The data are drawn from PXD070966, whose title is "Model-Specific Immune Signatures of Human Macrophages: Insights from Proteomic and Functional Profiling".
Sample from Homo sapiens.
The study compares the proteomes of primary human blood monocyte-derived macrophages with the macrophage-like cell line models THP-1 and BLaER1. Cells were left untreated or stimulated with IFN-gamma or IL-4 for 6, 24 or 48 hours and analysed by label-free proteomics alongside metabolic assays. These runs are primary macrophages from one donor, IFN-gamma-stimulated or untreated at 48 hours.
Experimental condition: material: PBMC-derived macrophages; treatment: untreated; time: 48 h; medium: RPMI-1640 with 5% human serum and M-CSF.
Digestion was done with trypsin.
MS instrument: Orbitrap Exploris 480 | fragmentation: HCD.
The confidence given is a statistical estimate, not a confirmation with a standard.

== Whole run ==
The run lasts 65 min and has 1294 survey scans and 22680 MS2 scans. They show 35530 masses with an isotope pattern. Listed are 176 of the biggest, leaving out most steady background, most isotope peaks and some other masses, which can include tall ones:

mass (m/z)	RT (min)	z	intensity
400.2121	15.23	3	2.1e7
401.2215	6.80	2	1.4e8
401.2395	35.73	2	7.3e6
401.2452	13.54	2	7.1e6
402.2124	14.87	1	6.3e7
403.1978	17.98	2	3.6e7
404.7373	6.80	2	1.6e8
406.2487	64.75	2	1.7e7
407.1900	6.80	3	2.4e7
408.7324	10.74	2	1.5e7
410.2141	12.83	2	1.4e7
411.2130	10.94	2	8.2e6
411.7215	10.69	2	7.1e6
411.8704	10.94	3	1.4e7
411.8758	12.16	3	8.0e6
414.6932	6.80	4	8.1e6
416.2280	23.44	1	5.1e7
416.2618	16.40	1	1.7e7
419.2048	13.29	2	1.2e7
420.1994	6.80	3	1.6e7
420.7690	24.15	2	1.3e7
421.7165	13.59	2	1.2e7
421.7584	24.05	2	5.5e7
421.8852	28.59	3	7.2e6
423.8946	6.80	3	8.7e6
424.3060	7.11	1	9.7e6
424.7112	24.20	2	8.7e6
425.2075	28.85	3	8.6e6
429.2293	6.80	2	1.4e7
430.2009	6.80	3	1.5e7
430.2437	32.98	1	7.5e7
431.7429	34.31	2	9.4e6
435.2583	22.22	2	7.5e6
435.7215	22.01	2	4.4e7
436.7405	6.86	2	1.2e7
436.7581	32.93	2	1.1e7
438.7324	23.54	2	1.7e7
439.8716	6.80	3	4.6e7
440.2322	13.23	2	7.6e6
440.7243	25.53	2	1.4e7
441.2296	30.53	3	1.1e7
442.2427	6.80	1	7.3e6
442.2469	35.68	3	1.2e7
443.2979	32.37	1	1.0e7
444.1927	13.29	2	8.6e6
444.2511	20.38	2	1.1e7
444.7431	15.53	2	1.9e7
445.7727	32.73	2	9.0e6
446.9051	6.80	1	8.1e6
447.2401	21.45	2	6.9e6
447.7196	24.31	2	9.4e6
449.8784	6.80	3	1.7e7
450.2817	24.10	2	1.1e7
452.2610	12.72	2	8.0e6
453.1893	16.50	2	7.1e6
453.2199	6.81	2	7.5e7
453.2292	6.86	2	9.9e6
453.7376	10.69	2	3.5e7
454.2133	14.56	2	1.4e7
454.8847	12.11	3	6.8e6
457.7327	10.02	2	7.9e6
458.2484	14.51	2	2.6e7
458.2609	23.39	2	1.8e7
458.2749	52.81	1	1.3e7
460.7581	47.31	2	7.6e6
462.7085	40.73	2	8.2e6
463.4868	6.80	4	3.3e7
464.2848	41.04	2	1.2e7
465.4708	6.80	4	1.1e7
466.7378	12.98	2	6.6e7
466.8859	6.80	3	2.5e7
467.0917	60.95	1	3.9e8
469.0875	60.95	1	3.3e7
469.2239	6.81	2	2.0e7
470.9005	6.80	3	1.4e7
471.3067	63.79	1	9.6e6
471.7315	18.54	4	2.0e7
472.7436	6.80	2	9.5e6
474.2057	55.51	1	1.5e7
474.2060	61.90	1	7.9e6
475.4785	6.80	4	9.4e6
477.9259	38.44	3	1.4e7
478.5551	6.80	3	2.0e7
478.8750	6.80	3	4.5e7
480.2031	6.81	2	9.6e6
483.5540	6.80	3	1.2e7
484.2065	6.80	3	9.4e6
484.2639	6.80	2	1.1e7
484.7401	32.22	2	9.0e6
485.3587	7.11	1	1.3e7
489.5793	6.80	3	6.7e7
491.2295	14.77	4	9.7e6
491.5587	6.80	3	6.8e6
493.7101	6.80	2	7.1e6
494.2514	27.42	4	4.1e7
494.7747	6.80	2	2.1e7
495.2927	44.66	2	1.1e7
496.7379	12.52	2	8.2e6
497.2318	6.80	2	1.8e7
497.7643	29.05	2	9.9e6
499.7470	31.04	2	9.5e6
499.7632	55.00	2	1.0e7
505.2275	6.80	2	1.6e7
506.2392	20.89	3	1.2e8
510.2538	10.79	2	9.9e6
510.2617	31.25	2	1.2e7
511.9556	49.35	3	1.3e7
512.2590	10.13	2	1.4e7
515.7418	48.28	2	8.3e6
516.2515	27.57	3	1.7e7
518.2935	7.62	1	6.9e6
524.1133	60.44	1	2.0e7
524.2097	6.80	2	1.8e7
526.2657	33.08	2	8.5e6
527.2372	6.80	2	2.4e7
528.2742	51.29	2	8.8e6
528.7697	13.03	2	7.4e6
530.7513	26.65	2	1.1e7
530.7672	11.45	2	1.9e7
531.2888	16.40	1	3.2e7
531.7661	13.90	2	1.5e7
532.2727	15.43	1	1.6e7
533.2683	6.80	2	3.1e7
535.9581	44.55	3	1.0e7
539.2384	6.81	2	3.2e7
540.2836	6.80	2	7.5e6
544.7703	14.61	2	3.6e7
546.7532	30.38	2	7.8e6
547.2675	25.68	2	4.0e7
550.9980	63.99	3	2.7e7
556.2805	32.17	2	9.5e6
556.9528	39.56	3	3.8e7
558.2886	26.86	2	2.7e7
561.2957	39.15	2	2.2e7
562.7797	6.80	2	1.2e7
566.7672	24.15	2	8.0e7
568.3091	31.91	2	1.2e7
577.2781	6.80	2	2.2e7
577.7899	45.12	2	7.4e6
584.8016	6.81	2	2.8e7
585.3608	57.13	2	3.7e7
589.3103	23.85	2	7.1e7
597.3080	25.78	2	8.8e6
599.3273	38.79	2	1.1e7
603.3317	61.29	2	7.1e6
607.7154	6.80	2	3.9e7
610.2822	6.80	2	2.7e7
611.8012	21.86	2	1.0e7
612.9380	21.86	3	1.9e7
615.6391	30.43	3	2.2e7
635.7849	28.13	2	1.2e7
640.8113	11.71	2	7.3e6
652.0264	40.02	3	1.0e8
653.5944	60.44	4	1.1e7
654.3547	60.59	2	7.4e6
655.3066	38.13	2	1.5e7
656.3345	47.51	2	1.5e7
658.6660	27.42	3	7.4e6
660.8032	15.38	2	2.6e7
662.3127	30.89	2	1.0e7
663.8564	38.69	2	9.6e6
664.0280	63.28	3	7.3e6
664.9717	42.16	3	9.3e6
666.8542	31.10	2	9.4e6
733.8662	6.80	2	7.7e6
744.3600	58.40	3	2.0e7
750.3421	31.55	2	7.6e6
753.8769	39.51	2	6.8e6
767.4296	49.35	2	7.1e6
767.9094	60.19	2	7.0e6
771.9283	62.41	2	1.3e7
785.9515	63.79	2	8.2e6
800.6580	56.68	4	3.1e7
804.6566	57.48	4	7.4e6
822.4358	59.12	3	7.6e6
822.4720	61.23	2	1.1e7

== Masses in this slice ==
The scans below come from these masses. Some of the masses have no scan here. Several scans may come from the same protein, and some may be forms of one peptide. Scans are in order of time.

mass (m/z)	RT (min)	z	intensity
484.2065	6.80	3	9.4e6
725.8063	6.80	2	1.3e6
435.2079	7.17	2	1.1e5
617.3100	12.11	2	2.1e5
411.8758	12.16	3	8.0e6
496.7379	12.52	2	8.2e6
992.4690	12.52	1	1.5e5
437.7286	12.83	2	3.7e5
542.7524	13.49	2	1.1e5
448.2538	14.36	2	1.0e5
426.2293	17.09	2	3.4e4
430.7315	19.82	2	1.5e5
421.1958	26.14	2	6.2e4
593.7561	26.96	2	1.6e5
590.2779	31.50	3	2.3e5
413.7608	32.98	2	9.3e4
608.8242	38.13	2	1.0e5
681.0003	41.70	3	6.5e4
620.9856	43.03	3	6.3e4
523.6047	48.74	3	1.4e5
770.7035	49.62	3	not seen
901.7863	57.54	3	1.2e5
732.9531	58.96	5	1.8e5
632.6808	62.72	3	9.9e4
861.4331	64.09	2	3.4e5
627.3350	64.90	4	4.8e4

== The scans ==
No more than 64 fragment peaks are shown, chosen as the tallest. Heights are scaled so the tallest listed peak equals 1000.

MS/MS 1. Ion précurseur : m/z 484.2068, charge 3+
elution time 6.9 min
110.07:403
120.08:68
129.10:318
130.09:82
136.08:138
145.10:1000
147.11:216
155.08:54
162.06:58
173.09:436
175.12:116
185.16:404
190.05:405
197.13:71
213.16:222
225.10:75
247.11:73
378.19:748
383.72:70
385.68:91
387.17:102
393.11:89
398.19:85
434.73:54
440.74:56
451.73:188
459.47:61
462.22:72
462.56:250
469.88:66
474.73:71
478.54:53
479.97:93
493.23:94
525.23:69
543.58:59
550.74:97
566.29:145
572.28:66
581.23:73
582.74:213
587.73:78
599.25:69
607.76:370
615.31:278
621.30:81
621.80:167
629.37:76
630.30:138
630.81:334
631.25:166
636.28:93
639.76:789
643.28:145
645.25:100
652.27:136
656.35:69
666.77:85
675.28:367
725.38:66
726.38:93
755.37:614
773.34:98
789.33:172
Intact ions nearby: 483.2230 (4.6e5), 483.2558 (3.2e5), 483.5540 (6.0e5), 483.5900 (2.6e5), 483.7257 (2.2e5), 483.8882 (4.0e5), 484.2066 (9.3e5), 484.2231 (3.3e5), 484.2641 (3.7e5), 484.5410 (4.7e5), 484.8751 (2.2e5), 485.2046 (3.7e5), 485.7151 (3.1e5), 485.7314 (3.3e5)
Assignments: y1 +R at 175.12 | y5 at 636.28 | y6 +H at 773.34 | y6 2+ at 387.17 | y8 2+ +M(+31.99)I at 525.23 | y9 2+ +D at 582.74 | y10 2+ +N at 639.76 | y11 2+ +A at 675.28 | b2 +TA at 173.09 | y5-CH4SO at 572.28 | y8-CH4SO 2+ at 493.23 | y9-CH4SO 2+ at 550.74 | y10-CH4SO 2+ at 607.76 | y10-NH3 2+ at 631.25 | y11-CH4SO 2+ at 643.28 | y11-NH3 2+ at 666.77 | b2-H2O at 155.08 | a2 at 145.10 | parent-NH3 3+ at 478.54 | int(NDM(+31.99)) at 393.11 | Imm-H at 110.07
Candidate: TANDM(+31.99)IHAENM(+15.99)R [90%]
Protein: Moesin (MSN, P26038)

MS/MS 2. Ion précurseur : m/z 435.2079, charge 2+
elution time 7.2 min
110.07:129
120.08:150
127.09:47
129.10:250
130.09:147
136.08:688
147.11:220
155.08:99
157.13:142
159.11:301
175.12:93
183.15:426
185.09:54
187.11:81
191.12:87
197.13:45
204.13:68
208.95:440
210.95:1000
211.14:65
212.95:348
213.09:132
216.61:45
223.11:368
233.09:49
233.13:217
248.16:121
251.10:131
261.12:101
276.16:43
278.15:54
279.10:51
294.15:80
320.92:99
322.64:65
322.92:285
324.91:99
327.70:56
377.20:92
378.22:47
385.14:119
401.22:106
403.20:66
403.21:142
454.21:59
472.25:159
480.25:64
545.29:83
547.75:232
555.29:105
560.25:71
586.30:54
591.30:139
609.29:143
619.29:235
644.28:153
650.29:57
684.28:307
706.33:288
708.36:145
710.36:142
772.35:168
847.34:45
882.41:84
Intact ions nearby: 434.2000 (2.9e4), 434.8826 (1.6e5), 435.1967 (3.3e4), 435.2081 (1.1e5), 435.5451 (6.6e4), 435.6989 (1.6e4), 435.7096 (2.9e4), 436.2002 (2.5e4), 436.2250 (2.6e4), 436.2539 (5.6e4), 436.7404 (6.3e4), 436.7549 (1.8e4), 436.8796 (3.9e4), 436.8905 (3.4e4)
Assignments: y1 +K at 147.11 | y2 +M(+15.99) at 294.15 | y4 +SV at 480.25 | y5 +E at 609.29 | y6 +Y at 772.35 | b2 +PY at 261.12 | y1-H2O at 129.10 | y1-NH3 at 130.09 | y5-CH4SO at 545.29 | y6-CH4SO at 708.36 | a2 at 233.13 | parent-CH4SO 2+ at 403.21 | Imm-Y at 136.08
Candidate: PYESVM(+15.99)K [85%]

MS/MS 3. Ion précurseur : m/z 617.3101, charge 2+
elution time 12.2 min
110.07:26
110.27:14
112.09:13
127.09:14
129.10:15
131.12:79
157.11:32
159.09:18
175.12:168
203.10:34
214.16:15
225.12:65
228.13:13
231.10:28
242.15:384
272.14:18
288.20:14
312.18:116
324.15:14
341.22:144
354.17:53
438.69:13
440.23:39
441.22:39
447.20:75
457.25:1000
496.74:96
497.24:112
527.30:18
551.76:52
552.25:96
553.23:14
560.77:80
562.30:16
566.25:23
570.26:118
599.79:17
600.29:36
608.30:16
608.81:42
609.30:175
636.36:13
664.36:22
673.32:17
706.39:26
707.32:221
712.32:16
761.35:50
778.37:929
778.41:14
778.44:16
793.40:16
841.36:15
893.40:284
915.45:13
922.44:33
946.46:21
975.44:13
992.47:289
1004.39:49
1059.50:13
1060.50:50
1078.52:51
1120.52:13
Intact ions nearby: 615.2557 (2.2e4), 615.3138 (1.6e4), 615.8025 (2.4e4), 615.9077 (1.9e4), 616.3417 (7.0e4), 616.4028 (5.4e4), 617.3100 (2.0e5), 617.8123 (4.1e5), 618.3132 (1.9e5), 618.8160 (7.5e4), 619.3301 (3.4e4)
Assignments: y1 +R at 175.12 | y2 +H at 312.18 | y3 +E at 441.22 | y4 +E at 570.26 | y5 +H at 707.32 | y5 2+ at 354.17 | y6 +W at 893.40 | y6 2+ at 447.20 | y7 +V at 992.47 | y7 2+ at 496.74 | y8 +Q at 1120.52 | y8 2+ at 560.77 | b2 +IQ at 242.15 | b3 +V at 341.22 | b4 +W at 527.30 | b5 +H at 664.36 | b6 +E at 793.40 | b7 +E at 922.44 | b8 +H at 1059.50 | y1-H2O at 157.11 | y4-H2O at 552.25 | y6-NH3 2+ at 438.69 | y7-NH3 at 975.44 | y8-H2O 2+ at 551.76 | b2-NH3 at 225.12 | a2 at 214.16 | a5 at 636.36 | parent-H2O 2+ at 608.30 | int(QV) at 228.13 | int(WH) at 324.15 | Imm-H at 110.07 | Imm-R-NH3 at 112.09 | Imm-W at 159.09 | y7 2+ 13C at 497.24
Candidate: IQVWHEEHR [99%]
Protein: Moesin (MSN, P26038)

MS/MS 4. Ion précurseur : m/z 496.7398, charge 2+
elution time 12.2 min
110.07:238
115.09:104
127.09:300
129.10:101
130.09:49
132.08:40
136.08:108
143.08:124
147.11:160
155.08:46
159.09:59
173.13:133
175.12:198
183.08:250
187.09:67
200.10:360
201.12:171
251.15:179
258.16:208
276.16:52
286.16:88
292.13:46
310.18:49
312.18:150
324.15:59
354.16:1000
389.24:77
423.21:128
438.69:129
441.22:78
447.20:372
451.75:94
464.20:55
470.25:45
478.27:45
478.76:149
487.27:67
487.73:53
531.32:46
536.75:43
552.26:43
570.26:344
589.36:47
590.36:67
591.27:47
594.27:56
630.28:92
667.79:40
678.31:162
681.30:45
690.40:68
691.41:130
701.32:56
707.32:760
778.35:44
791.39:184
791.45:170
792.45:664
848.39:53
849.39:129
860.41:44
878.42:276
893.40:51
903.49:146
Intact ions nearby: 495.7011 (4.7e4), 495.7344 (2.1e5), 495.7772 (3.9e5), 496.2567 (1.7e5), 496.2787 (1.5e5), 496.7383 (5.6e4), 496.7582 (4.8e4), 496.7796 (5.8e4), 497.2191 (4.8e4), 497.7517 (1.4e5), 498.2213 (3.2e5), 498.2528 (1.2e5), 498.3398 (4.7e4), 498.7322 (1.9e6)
Against scan 3, the neutral mass is about 241.14 Da lighter. The peaks in common include scan 3's y1, y2, y3, y4, y5, y5 2+, y6 and y6 2+. Moved by the same mass: that scan's b4 to 286.16 (b2 here), b5 to 423.21 (b3 here), b6 to 552.26 (b4 here), b7 to 681.30 (b5 here).
Assignments: y1 +R at 175.12 | y2 +H at 312.18 | y3 +E at 441.22 | y4 +E at 570.26 | y5 +H at 707.32 | y5 2+ at 354.16 | y6 +W at 893.40 | y6 2+ at 447.20 | b2 +VW at 286.16 | b3 +H at 423.21 | b4 +E at 552.26 | b5 +E at 681.30 | y6-NH3 2+ at 438.69 | a2 at 258.16 | parent-H2O 2+ at 487.73 | int(WH) at 324.15 | Imm-H at 110.07 | Imm-W at 159.09
Candidate: VWHEEHR [99%]
Protein: Moesin (MSN, P26038)

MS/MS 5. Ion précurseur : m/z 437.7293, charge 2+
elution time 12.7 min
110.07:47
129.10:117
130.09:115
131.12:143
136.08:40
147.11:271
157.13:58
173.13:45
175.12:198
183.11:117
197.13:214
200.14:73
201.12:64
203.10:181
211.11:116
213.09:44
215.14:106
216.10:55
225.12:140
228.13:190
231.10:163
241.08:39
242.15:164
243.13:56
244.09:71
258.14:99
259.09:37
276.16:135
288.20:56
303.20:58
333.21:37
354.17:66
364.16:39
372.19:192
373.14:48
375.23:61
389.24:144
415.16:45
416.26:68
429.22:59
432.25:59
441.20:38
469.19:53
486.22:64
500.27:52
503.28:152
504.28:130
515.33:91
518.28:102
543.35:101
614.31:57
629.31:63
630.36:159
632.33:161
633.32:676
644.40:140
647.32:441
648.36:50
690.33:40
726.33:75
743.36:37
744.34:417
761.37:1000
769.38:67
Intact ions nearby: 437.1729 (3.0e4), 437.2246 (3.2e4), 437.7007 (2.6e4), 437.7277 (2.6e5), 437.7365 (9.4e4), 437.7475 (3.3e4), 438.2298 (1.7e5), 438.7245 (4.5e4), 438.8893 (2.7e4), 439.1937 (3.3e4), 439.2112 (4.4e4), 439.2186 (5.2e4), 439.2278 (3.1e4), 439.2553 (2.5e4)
Assignments: y1 +K at 147.11 | y2 +E at 276.16 | y3 +L at 389.24 | y4 +E at 518.28 | y5 +E at 647.32 | y6 +N at 761.37 | b2 +LN at 228.13 | b4 +EE at 486.22 | y1-H2O at 129.10 | y1-NH3 at 130.09 | y2-H2O at 258.14 | y4-H2O at 500.27 | y5-H2O at 629.31 | y6-H2O at 743.36 | y6-NH3 at 744.34 | b2-NH3 at 211.11 | b4-NH3 at 469.19 | a2 at 200.14 | parent-NH3 2+ at 429.22 | int(EL-CO) at 215.14 | int(NE-CO) at 216.10 | int(EL-H2O) at 225.12 | int(EE-CO) at 231.10 | int(EE-H2O) at 241.08 | int(EL) at 243.13 | int(NE) at 244.09 | int(EE) at 259.09 | int(NEE) at 373.14
Candidate: LNEELEK [98%]
Protein: Rho GTPase-activating protein 25 (ARHGAP25, P42331) (or a close relative)

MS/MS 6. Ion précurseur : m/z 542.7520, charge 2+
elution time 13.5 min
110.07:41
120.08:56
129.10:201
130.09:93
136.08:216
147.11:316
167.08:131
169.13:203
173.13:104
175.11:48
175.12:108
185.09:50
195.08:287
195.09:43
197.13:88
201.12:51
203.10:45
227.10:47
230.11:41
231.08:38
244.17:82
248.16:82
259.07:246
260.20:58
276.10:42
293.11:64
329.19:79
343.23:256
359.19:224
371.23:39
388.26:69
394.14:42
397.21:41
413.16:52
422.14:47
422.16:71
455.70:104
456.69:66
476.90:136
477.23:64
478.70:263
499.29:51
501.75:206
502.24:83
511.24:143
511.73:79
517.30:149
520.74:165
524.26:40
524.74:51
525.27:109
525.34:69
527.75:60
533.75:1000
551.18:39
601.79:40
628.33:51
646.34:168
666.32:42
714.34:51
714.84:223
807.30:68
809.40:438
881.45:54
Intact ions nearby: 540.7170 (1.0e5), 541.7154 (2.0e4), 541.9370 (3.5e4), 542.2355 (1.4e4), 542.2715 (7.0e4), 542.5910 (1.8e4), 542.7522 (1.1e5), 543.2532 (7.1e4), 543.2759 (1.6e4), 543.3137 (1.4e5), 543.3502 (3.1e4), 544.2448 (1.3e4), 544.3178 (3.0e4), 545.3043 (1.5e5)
Assignments: y1 +K at 147.11 | y2 +I at 260.20 | y3 +Q at 388.26 | y4 +E at 517.30 | y5 +E at 646.34 | y6 +Y at 809.40 | b2 +QM(+15.99) at 276.10 | y1-H2O at 129.10 | y1-NH3 at 130.09 | y3-NH3 at 371.23 | y4-H2O at 499.29 | y5-H2O at 628.33 | b2-NH3 at 259.07 | b3-NH3 at 422.14 | b4-NH3 at 551.18 | b6-H2O at 807.30 | parent-H2O 2+ at 533.75 | int(YE) at 293.11 | Imm-Y at 136.08
Candidate: QM(+15.99)YEEQIK [99%]
Protein: Rho GTPase-activating protein 25 (ARHGAP25, P42331)

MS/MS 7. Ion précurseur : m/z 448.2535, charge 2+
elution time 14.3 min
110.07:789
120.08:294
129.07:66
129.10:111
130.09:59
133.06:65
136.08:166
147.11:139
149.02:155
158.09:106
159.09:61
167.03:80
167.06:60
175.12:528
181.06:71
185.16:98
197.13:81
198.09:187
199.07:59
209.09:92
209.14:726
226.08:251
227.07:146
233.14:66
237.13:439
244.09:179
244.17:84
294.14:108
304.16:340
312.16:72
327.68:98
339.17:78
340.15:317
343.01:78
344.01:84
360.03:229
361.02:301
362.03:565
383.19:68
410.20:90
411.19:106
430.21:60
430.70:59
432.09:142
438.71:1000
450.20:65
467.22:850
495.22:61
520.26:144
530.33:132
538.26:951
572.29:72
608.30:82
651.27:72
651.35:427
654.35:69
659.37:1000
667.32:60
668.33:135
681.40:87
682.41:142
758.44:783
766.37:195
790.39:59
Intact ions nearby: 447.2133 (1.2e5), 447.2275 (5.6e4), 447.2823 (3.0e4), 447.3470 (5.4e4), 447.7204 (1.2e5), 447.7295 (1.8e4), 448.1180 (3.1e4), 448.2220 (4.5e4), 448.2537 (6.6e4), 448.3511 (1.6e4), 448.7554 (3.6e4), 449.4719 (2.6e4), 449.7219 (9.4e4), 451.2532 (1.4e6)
Assignments: y1 +R at 175.12 | y4 +ELL at 530.33 | y5 +E at 659.37 | y6 +V at 758.44 | b2 +HV at 237.13 | b4 +EE at 495.22 | b5 +L at 608.30 | y1-NH3 at 158.09 | a2 at 209.14 | a4 at 467.22 | Imm-H at 110.07
Candidate: HVEELLR [99%]
Protein: Signal transducer and activator of transcription 5A (STAT5A, P42229) (or a close relative)

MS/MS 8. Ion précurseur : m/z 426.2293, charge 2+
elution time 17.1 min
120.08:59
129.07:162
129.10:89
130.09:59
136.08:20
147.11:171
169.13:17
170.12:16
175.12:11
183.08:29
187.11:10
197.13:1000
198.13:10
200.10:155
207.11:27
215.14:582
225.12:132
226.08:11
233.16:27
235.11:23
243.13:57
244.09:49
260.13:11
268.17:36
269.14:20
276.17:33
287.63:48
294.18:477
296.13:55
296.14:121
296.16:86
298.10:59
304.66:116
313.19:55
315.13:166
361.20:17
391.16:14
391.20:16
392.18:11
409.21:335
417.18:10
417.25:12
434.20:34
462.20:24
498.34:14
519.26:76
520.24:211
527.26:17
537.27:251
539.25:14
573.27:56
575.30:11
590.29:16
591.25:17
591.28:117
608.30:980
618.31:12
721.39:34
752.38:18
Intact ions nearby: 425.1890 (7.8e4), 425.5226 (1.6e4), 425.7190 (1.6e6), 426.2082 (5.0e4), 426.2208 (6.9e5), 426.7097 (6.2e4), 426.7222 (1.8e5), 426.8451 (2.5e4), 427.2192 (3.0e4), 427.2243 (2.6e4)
Assignments: y1 +K at 147.11 | y6 at 752.38 | y1-H2O at 129.10 | y1-NH3 at 130.09 | b3-H2O at 296.16 | a2 at 187.11 | Imm-Y at 136.08
Candidate: VDVVYEK [90%]
Protein: Integrin alpha-L (ITGAL, P20701)
Likely also present: EIAQDFK, charge 2, m/z 425.72; its peaks: b2 at 243.13 | y2 at 294.18 | y3 at 409.21 | y4 at 537.27 | y5 at 608.30 | y6 at 721.39

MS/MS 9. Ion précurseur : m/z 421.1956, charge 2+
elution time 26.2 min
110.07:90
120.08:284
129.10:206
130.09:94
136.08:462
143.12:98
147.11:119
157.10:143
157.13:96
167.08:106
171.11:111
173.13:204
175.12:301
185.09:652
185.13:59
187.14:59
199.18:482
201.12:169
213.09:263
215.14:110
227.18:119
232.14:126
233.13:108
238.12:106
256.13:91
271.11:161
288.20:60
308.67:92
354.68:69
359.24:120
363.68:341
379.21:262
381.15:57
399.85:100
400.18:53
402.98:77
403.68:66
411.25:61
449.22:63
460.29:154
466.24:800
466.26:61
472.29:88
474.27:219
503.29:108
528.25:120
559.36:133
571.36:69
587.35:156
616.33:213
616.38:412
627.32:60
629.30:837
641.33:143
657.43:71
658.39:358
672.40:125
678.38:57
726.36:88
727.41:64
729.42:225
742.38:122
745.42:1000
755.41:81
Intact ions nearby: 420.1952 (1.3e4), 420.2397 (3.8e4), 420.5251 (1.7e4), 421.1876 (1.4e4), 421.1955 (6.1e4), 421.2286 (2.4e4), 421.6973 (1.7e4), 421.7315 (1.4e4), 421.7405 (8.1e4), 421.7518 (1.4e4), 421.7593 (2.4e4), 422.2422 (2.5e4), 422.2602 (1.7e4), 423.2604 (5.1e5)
Assignments: y1 +R at 175.12 | y2 +G at 232.14 | y3 +F at 379.21 | y4 +S at 466.24 | y5 +Y at 629.30 | y6 +P at 726.36 | y6 2+ at 363.68 | b2 +DP at 213.09 | y4-NH3 at 449.22 | y6-H2O 2+ at 354.68 | a2 at 185.09 | Imm-F at 120.08 | Imm-Y at 136.08
Candidate: DPYSFGR [99%]
Protein: Mechanosensitive cation channel TMEM63A (TMEM63A, O94886)

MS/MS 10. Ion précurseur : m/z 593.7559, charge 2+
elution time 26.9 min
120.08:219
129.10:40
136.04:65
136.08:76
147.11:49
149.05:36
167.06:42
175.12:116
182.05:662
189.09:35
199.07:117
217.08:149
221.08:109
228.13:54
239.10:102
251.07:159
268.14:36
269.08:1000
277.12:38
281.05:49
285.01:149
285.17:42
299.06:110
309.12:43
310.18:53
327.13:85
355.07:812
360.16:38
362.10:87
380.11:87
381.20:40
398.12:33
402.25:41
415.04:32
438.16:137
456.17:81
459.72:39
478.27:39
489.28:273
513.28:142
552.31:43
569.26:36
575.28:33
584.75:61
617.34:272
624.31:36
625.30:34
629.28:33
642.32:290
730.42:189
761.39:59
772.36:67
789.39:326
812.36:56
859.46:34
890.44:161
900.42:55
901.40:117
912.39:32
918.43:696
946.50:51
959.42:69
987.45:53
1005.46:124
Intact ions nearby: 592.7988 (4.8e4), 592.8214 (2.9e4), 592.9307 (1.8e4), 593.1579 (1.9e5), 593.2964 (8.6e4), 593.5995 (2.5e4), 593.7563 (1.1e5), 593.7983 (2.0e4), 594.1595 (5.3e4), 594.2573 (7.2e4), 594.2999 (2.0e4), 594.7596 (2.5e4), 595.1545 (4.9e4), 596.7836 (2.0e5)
Assignments: y1 +M(+31.99) at 182.05 | y2 +S at 269.08 | y3 +E at 398.12 | b2 +QR at 285.17 | b4 +ID at 513.28 | b5 +E at 642.32 | b6 +F at 789.39 | b7 +E at 918.43 | b7 2+ at 459.72 | b8 +S at 1005.46 | y2-H2O at 251.07 | y3-H2O at 380.11 | b2-NH3 at 268.14 | b5-H2O at 624.31 | b5-NH3 at 625.30 | b6-NH3 at 772.36 | b7-H2O at 900.42 | b7-NH3 at 901.40 | b8-H2O at 987.45 | a6 at 761.39 | a7 at 890.44 | parent-H2O 2+ at 584.75 | int(ES-CO) at 189.09 | int(ES-H2O) at 199.07 | int(ES) at 217.08 | int(EF) at 277.12 | Imm-F at 120.08
Candidate: QRIDEFESM(+31.99) [90%]
Protein: Moesin (MSN, P26038) (or a close relative)

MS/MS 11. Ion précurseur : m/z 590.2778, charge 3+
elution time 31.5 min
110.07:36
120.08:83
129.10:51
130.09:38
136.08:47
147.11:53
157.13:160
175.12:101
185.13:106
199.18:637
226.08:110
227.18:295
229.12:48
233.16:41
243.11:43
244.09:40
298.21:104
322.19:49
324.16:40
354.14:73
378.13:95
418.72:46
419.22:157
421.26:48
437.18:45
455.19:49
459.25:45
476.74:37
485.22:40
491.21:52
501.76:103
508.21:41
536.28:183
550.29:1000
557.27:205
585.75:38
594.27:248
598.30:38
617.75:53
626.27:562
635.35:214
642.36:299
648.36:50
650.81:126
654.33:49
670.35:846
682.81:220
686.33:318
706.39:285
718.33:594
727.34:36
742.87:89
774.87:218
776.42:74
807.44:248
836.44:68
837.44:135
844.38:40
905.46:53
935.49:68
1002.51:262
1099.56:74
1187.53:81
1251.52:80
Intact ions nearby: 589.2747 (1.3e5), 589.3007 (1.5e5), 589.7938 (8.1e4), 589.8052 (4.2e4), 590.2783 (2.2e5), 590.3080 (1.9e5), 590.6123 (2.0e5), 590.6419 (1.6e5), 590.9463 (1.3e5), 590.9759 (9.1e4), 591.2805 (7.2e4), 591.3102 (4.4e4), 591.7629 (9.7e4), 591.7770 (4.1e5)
Assignments: y1 +R at 175.12 | y3 +YM(+15.99) at 485.22 | y3 2+ at 243.11 | y4 +L at 598.30 | y5 +E at 727.34 | b2 +IL at 227.18 | b3 +A at 298.21 | a2 at 199.18 | Imm-H at 110.07 | Imm-Y at 136.08
Candidate: ILALC(+57.02)M(+31.99)GNHELYM(+15.99)R [40%]
Protein: Moesin (MSN, P26038) (or a close relative), if the peptide is right

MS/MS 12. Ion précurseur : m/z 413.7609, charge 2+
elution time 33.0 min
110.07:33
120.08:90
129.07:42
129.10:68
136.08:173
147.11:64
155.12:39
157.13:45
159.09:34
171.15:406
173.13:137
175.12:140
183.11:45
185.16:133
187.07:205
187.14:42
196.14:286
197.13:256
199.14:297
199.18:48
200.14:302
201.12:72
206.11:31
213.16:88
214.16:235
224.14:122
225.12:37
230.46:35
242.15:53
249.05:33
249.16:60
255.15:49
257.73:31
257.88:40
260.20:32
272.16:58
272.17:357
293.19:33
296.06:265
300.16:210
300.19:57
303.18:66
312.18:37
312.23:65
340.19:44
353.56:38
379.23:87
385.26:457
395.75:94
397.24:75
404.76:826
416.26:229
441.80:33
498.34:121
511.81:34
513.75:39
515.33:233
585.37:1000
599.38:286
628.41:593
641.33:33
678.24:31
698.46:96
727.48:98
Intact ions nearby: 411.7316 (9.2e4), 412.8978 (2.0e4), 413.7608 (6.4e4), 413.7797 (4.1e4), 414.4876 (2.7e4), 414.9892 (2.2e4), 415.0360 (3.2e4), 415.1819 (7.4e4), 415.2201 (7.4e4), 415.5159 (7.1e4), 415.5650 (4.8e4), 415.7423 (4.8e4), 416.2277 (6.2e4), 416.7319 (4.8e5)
Assignments: y1 +R at 175.12 | y2 +P at 272.17 | y3 +L at 385.26 | y4 +I at 498.34 | y5 +S at 585.37 | y5 2+ at 293.19 | y6 +L at 698.46 | b2 +QL at 242.15 | y2-NH3 at 255.15 | b2-H2O at 224.14 | b2-NH3 at 225.12 | a2 at 214.16 | parent-H2O 2+ at 404.76
Candidate: QLSILPR [98%]
Protein: Rho GTPase-activating protein 25 (ARHGAP25, P42331) (or a close relative)
Likely also present: VVLVLAGR, charge 2, m/z 413.78; its peaks: b2 at 199.14 | y3 at 303.18 | b3 at 312.23 | y4 at 416.26 | y5 at 515.33 | y6 at 628.41 | y7 at 727.48

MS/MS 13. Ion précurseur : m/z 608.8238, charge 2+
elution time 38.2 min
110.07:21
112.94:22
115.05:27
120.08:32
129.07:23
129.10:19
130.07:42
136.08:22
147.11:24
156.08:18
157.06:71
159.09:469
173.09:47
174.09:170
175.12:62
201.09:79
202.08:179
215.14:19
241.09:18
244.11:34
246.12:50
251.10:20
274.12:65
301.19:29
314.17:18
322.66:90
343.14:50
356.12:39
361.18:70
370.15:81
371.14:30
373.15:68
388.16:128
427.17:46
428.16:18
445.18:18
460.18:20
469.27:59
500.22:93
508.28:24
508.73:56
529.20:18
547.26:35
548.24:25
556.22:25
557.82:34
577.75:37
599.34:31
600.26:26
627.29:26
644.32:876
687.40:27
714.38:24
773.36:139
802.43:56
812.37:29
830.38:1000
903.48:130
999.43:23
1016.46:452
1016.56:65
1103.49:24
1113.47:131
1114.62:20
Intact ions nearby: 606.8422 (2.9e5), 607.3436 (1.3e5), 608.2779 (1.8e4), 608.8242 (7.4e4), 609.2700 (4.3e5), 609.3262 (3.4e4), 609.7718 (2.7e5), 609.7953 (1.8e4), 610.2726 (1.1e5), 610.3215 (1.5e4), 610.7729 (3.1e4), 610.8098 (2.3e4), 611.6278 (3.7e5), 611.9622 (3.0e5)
Assignments: y1 +K at 147.11 | y7 at 687.40 | y8 +D at 802.43 | y9 +T at 903.48 | y10 +I at 1016.56 | b2 +AE at 201.09 | b3 +I at 314.17 | y1-H2O at 129.10 | y6-NH3 at 599.34 | a2 at 173.09
Candidate: AEITDAEGLGLK [90%]
Protein: Dynactin subunit 1 (DCTN1, Q14203)
Likely also present: NSWGEPWGER, charge 2, m/z 609.27; its peaks: y1 at 175.12 | b2 at 202.08 | y3 at 361.18 | b3 at 388.16 | b4 at 445.18 | y4 at 547.26 | y5 at 644.32 | y6 at 773.36 | y7 at 830.38 | y8 at 1016.46 | y9 at 1103.49

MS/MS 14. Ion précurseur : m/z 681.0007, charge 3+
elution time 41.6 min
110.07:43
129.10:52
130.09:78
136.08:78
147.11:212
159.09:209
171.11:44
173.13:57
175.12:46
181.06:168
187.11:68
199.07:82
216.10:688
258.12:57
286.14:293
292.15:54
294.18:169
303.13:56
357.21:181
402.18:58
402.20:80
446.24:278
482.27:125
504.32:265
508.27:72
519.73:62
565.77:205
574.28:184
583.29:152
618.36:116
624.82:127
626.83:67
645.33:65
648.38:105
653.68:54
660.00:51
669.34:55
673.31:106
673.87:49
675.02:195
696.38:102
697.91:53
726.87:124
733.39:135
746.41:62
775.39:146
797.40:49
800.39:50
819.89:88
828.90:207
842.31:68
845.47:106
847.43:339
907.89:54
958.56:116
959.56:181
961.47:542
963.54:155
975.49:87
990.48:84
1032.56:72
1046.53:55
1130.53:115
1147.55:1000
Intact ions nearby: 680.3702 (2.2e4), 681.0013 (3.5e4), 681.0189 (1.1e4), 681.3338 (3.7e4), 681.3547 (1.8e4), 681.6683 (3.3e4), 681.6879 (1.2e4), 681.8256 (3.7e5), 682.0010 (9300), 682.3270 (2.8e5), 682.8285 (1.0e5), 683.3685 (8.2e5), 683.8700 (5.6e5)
Assignments: none made
Candidate: not identified

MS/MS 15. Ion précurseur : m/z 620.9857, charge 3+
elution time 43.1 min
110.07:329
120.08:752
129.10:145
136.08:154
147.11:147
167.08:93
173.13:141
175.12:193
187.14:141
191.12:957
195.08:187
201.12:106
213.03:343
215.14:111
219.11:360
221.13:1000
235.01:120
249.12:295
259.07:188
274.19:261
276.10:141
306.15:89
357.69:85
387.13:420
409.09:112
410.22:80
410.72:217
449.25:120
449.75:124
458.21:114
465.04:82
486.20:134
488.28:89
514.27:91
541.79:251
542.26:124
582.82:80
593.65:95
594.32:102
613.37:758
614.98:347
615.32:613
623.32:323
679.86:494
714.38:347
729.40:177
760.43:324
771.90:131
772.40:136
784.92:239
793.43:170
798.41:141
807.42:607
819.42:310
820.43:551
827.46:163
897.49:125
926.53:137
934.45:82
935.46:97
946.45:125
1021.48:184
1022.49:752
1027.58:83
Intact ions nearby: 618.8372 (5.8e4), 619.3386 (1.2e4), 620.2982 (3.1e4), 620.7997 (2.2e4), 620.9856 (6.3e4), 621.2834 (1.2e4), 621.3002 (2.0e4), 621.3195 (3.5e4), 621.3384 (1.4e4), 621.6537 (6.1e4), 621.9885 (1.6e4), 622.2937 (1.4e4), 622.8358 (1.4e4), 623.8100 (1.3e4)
Assignments: y1 +R at 175.12 | y2 +V at 274.19 | y5 +PIE at 613.37 | y6 +F at 760.43 | y7 +H at 897.49 | y7 2+ at 449.25 | y9 2+ +GQ at 541.79 | y10 2+ +Y at 623.32 | y11 2+ +L at 679.86 | y12 2+ +V at 729.40 | y13 2+ +Q at 793.43 | b2 +QM(+15.99) at 276.10 | y13-NH3 2+ at 784.92 | b2-NH3 at 259.07 | b3-NH3 at 387.13 | b4-NH3 at 486.20 | b7-CH4SO at 772.40 | b8-H2O at 946.45 | b9-H2O 2+ at 542.26 | parent-H2O 3+ at 614.98 | parent-NH3 3+ at 615.32 | Imm-H at 110.07 | Imm-F at 120.08 | Imm-Y at 136.08 | y7 2+ 13C at 449.75
Candidate: QM(+15.99)QVLYGQHFPIEVR [99%]
Protein: Signal transducer and activator of transcription 5A (STAT5A, P42229)
Likely also present: AFSDPFVEAEK, charge 2, m/z 620.30; its peaks: y1 at 147.11 | b2 at 219.11 | b3 at 306.15 | y7 at 819.42 | y8 at 934.45 | y9 at 1021.48

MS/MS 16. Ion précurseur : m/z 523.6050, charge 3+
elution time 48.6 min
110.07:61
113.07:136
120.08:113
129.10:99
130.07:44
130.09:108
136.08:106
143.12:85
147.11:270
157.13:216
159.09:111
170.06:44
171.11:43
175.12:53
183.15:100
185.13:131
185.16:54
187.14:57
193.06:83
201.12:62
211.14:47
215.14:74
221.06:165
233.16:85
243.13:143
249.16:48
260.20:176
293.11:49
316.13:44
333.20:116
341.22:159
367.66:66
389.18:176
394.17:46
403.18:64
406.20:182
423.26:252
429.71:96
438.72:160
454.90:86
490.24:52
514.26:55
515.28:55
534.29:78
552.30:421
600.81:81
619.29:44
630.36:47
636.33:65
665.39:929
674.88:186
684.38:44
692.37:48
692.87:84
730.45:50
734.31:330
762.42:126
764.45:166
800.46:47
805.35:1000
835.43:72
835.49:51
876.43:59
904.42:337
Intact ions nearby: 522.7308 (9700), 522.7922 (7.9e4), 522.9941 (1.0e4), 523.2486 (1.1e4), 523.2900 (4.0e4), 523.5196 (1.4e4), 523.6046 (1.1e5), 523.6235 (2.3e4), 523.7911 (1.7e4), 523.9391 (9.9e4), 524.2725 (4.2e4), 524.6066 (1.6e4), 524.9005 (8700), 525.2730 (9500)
Assignments: y1 +K at 147.11 | y2 +L at 260.20 | y3 +Y at 423.26 | y4 +E at 552.30 | y5 +L at 665.39 | y5 2+ at 333.20 | y6 +V at 764.45 | y7 +A at 835.49 | y11 2+ at 674.88 | b2 +GM(+31.99) at 221.06 | b4 +LR at 490.24 | b5 +E at 619.29 | b6 +D at 734.31 | b6 2+ at 367.66 | b7 +A at 805.35 | b7 2+ at 403.18 | b8 +V at 904.42 | y1-H2O at 129.10 | y1-NH3 at 130.09 | y4-H2O at 534.29 | b3-H2O at 316.13 | b7-H2O 2+ at 394.17 | a2 at 193.06 | a8 at 876.43 | int(AV-CO) at 143.12 | int(AV) at 171.11 | int(LE-CO) at 215.14 | int(LE) at 243.13 | int(EY) at 293.11 | int(LEY) at 406.20 | int(LRED) at 514.26 | Imm-Y at 136.08
Candidate: GM(+31.99)LREDAVLEYLK [85%]
Protein: Moesin (MSN, P26038)

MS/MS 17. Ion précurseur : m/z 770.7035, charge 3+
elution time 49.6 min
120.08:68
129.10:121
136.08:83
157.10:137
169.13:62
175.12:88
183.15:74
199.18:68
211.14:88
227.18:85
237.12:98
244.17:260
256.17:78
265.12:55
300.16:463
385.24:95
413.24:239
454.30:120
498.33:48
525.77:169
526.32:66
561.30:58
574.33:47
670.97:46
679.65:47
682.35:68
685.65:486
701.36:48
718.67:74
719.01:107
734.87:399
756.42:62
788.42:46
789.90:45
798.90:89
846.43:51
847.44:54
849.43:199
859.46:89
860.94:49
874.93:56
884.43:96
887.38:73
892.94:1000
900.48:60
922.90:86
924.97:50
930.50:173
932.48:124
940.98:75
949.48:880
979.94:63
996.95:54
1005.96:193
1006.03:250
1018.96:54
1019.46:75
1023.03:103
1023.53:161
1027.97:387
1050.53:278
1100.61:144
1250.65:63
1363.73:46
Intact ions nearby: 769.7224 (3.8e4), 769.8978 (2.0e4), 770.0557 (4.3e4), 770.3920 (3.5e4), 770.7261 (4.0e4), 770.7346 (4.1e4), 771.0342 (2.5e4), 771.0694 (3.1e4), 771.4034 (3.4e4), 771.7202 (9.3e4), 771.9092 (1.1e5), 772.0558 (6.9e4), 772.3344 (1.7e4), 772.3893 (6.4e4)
Assignments: none made
Candidate: not identified

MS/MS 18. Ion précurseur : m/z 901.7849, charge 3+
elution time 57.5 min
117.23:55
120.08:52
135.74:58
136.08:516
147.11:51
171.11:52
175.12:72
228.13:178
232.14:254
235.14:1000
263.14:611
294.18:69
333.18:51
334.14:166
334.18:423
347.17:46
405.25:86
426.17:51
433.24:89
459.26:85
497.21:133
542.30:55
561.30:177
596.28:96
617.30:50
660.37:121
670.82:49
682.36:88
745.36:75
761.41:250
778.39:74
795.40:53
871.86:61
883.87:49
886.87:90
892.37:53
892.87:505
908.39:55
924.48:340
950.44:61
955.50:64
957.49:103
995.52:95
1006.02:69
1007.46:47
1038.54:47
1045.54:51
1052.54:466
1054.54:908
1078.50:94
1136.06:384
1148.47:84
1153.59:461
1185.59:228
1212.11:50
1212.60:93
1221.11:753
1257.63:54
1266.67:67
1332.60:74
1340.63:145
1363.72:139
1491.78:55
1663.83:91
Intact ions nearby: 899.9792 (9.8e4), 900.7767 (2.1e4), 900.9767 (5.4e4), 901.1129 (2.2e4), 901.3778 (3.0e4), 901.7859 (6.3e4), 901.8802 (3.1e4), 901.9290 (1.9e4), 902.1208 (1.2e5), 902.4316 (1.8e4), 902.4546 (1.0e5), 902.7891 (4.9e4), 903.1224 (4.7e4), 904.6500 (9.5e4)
Assignments: y1 +R at 175.12 | y2 +G at 232.14 | y3 +D at 347.17 | y5 +TL at 561.30 | y6 +V at 660.37 | y7 +T at 761.41 | y8 +Y at 924.48 | y9 +A at 995.52 | y10 +G at 1052.54 | y11 +T at 1153.59 | y12 +L at 1266.67 | y13 +P at 1363.72 | y13 2+ at 682.36 | y14 +Q at 1491.78 | y16 +GD at 1663.83 | y18 2+ +HI at 957.49 | y19 2+ +P at 1006.02 | y20 2+ +P at 1054.54 | y21 2+ +M(+31.99) at 1136.06 | y22 2+ +V at 1185.59 | y23 2+ +A at 1221.11 | b2 +YV at 263.14 | b3 +A at 334.18 | b4 +V at 433.24 | b5 +M(+31.99) at 596.28 | b12 at 1340.63 | b12 2+ at 670.82 | y20-H2O 2+ at 1045.54 | y23-H2O 2+ at 1212.11 | y23-NH3 2+ at 1212.60 | a2 at 235.14 | a4 at 405.25 | int(VA) at 171.11 | int(AVM(+31.99)) at 334.14 | int(PPHIGD) at 617.30 | Imm-Y at 136.08
Candidate: YVAVM(+31.99)PPHIGDQPLTGAYTVTLDGR [90%]
Protein: Flavin reductase (NADPH) (BLVRB, P30043)

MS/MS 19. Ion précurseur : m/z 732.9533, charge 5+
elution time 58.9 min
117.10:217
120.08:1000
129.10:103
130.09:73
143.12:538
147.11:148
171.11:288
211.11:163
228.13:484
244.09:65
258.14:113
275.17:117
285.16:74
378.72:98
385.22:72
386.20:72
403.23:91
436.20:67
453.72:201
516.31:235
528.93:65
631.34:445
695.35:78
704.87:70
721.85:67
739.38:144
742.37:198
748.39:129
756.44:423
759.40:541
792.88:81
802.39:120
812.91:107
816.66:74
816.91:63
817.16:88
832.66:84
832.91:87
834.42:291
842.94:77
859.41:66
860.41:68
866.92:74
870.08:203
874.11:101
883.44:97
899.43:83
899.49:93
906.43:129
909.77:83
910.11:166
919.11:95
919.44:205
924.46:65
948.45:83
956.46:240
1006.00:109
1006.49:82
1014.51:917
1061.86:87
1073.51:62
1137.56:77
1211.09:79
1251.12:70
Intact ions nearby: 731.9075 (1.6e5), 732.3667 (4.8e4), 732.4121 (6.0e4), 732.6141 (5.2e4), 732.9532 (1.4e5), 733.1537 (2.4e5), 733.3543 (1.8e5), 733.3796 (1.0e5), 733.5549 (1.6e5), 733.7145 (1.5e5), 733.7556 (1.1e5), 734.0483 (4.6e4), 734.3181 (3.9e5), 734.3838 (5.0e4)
Assignments: none made
Candidate: not identified

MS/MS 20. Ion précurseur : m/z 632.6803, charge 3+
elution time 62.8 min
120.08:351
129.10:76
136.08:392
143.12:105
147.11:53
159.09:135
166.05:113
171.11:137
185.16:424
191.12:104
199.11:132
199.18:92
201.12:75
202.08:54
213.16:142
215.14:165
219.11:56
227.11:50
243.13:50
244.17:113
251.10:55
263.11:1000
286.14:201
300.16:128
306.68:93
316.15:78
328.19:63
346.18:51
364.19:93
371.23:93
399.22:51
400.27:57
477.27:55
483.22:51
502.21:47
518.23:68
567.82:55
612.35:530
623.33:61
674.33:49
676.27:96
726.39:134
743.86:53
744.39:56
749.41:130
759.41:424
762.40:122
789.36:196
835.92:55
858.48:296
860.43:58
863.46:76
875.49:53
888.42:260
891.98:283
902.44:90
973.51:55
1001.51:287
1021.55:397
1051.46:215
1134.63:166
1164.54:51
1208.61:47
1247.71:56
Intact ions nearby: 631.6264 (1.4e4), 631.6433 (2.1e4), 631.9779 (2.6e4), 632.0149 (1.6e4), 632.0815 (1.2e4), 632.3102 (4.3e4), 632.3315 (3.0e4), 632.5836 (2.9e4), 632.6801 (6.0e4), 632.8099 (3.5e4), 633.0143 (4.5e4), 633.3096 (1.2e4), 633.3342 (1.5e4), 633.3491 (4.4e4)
Assignments: y1 +K at 147.11 | y2 +P at 244.17 | y3 +R at 400.27 | y5 +PD at 612.35 | y5 2+ at 306.68 | y6 +F at 759.41 | y7 +V at 858.48 | y8 +Y at 1021.55 | y9 +I at 1134.63 | y9 2+ at 567.82 | y10 +L at 1247.71 | y12 2+ +SY at 749.41 | y14 2+ +DL at 863.46 | y15 2+ +G at 891.98 | b2 +LG at 171.11 | b3 +D at 286.14 | b4 +L at 399.22 | b7 +SYL at 762.40 | b8 +I at 875.49 | y1-H2O at 129.10 | b7-H2O at 744.39 | a2 at 143.12 | a4 at 371.23 | int(LS) at 201.12 | int(SY) at 251.10 | int(DLS) at 316.15 | int(LSY-H2O) at 346.18 | int(LSY) at 364.19 | int(LSYL) at 477.27 | Imm-F at 120.08 | Imm-Y at 136.08
Candidate: LGDLSYLIYVFPDRPK [99%]
Protein: Signal transducer and activator of transcription 5A (STAT5A, P42229)

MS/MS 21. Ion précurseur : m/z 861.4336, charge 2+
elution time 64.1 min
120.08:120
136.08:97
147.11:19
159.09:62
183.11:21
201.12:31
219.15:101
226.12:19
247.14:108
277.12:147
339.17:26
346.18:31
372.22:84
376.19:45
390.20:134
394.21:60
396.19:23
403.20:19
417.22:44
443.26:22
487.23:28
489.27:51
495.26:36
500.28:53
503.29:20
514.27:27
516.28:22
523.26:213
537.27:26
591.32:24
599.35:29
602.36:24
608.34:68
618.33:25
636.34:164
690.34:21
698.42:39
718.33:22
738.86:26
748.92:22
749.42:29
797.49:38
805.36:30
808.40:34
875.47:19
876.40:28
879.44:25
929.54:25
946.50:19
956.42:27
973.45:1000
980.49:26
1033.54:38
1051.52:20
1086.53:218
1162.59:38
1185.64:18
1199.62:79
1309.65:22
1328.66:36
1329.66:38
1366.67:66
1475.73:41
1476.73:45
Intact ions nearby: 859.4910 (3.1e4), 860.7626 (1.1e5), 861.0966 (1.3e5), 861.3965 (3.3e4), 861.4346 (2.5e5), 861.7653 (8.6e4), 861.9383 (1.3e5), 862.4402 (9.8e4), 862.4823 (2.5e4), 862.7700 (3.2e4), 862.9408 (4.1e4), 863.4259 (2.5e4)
Assignments: y3 +QNR at 417.22 | y5 +WD at 718.33 | y6 +S at 805.36 | y7 +A at 876.40 | y8 +P at 973.45 | y8 2+ at 487.23 | y9 +I at 1086.53 | y10 +I at 1199.62 | y11 +E at 1328.66 | y12 +F at 1475.73 | b2 +FV at 247.14 | b3 +F at 394.21 | b4 +E at 523.26 | b5 +I at 636.34 | b6 +I at 749.42 | y8-NH3 at 956.42 | b5-H2O at 618.33 | a2 at 219.15 | a4 at 495.26 | a5 at 608.34 | int(FE) at 277.12 | int(VFE) at 376.19 | int(FEI) at 390.20 | int(VFEI) at 489.27 | int(FEII) at 503.29 | Imm-F at 120.08 | Imm-W at 159.09 | y11 13C at 1329.66 | y12 13C at 1476.73
Candidate: FVFEIIPASWDQNR [99%]
Protein: Rho GTPase-activating protein 25 (ARHGAP25, P42331)
Likely also present: EVQGFESATFLGYFK, charge 2, m/z 861.92; its peaks: y1 at 147.11 | y4 at 514.27 | y7 at 875.47 | y8 at 946.50 | y9 at 1033.54 | y10 at 1162.59 | y11 at 1309.65 | y12 at 1366.67

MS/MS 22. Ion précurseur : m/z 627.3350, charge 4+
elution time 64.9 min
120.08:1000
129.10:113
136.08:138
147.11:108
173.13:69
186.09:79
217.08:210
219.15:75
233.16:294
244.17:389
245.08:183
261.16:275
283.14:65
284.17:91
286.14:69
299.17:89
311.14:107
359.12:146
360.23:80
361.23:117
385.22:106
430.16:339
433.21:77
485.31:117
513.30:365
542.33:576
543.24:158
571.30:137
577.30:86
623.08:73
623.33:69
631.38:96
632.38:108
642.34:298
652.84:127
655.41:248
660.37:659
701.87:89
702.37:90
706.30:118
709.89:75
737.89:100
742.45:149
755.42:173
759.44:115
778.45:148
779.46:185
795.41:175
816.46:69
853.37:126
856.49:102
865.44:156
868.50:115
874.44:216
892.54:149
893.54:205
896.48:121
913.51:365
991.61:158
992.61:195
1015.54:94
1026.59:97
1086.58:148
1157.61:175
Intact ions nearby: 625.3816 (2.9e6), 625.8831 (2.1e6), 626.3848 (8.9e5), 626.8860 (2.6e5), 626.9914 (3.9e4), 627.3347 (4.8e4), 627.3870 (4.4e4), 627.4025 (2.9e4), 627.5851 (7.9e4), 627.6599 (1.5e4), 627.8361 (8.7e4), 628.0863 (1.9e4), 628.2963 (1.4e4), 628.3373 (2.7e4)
Assignments: y1 +K at 147.11 | y2 +H at 284.17 | y3 +T at 385.22 | y4 +W at 571.30 | y5 +A at 642.34 | y6 +L at 755.42 | y7 +L at 868.50 | y8 +M(+15.99) at 1015.54 | y9 +A at 1086.58 | y10 +A at 1157.61 | y11 2+ +F at 652.84 | y14 2+ +GDL at 795.41 | y16 2+ +GT at 874.44 | b5 at 513.30 | b6 +F at 660.37 | b7 +V at 759.44 | b8 +G at 816.46 | y1-H2O at 129.10 | y16-H2O 2+ at 865.44 | b14-H2O 2+ at 701.87 | int(LF-CO) at 233.16 | int(LF) at 261.16 | int(VDA) at 286.14 | int(DAVF) at 433.21 | Imm-F at 120.08 | b14-H2O 2+ 13C at 702.37
Candidate: KVDAVFVGTGDLFAAM(+15.99)LLAWTHK [99%]
Protein: Pyridoxal kinase (PDXK, O00764)
Likely also present: DENAIYFLGNSLGLQPK, charge 3, m/z 626.99; its peaks: y2 at 244.17 | b2 at 245.08 | b3 at 359.12 | b4 at 430.16 | y4 at 485.31 | y5 at 542.33 | b5 at 543.24 | y6 at 655.41 | b6 at 706.30 | y7 at 742.45 | b7 at 853.37 | y8 at 856.49 | y9 at 913.51 | y10 at 1026.59

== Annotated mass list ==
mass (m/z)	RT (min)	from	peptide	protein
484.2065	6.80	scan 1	TANDM(+31.99)IHAENM(+15.99)R	MSN
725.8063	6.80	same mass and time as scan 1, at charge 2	TANDM(+31.99)IHAENM(+15.99)R	MSN
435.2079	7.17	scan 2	PYESVM(+15.99)K	-
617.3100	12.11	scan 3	IQVWHEEHR	MSN
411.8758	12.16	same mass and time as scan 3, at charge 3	IQVWHEEHR	MSN
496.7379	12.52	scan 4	VWHEEHR	MSN
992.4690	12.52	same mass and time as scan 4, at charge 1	VWHEEHR	MSN
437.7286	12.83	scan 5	LNEELEK	ARHGAP25 (or a close relative)
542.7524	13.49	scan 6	QM(+15.99)YEEQIK	ARHGAP25
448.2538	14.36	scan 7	HVEELLR	STAT5A (or a close relative)
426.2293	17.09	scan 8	VDVVYEK	ITGAL
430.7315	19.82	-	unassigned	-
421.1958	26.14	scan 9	DPYSFGR	TMEM63A
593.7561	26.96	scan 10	QRIDEFESM(+31.99)	MSN (or a close relative)
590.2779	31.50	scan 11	ILALC(+57.02)M(+31.99)GNHELYM(+15.99)R (only a guess)	MSN (or a close relative), if the peptide is right
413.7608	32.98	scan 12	QLSILPR	ARHGAP25 (or a close relative)
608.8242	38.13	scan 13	AEITDAEGLGLK	DCTN1
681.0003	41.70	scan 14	unassigned	-
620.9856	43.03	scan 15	QM(+15.99)QVLYGQHFPIEVR	STAT5A
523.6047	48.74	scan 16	GM(+31.99)LREDAVLEYLK	MSN
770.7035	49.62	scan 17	unassigned	-
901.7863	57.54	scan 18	YVAVM(+31.99)PPHIGDQPLTGAYTVTLDGR	BLVRB
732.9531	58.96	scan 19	unassigned	-
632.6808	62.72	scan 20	LGDLSYLIYVFPDRPK	STAT5A
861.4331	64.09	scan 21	FVFEIIPASWDQNR	ARHGAP25
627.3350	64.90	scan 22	KVDAVFVGTGDLFAAM(+15.99)LLAWTHK	PDXK

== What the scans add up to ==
- Scans 1, 3, 4, 10 and 16: 5 peptides of Moesin (MSN, P26038). These scans cover residues 172-193, 539-550 and 569-577 of its 577 residues. 1 of the peptides could also come from a close relative. Scan 11 may belong here too.
- Scans 5, 6, 12 and 21: 4 peptides of Rho GTPase-activating protein 25 (ARHGAP25, P42331). These scans cover residues 110-123, 276-282, 569-576 and 592-598 of its 645 residues. 2 of the peptides could also come from a close relative.
- Scans 7, 15 and 20: 3 peptides of Signal transducer and activator of transcription 5A (STAT5A, P42229). These scans cover residues 17-31, 660-675 and 763-769 of its 794 residues. 1 of the peptides could also come from a close relative.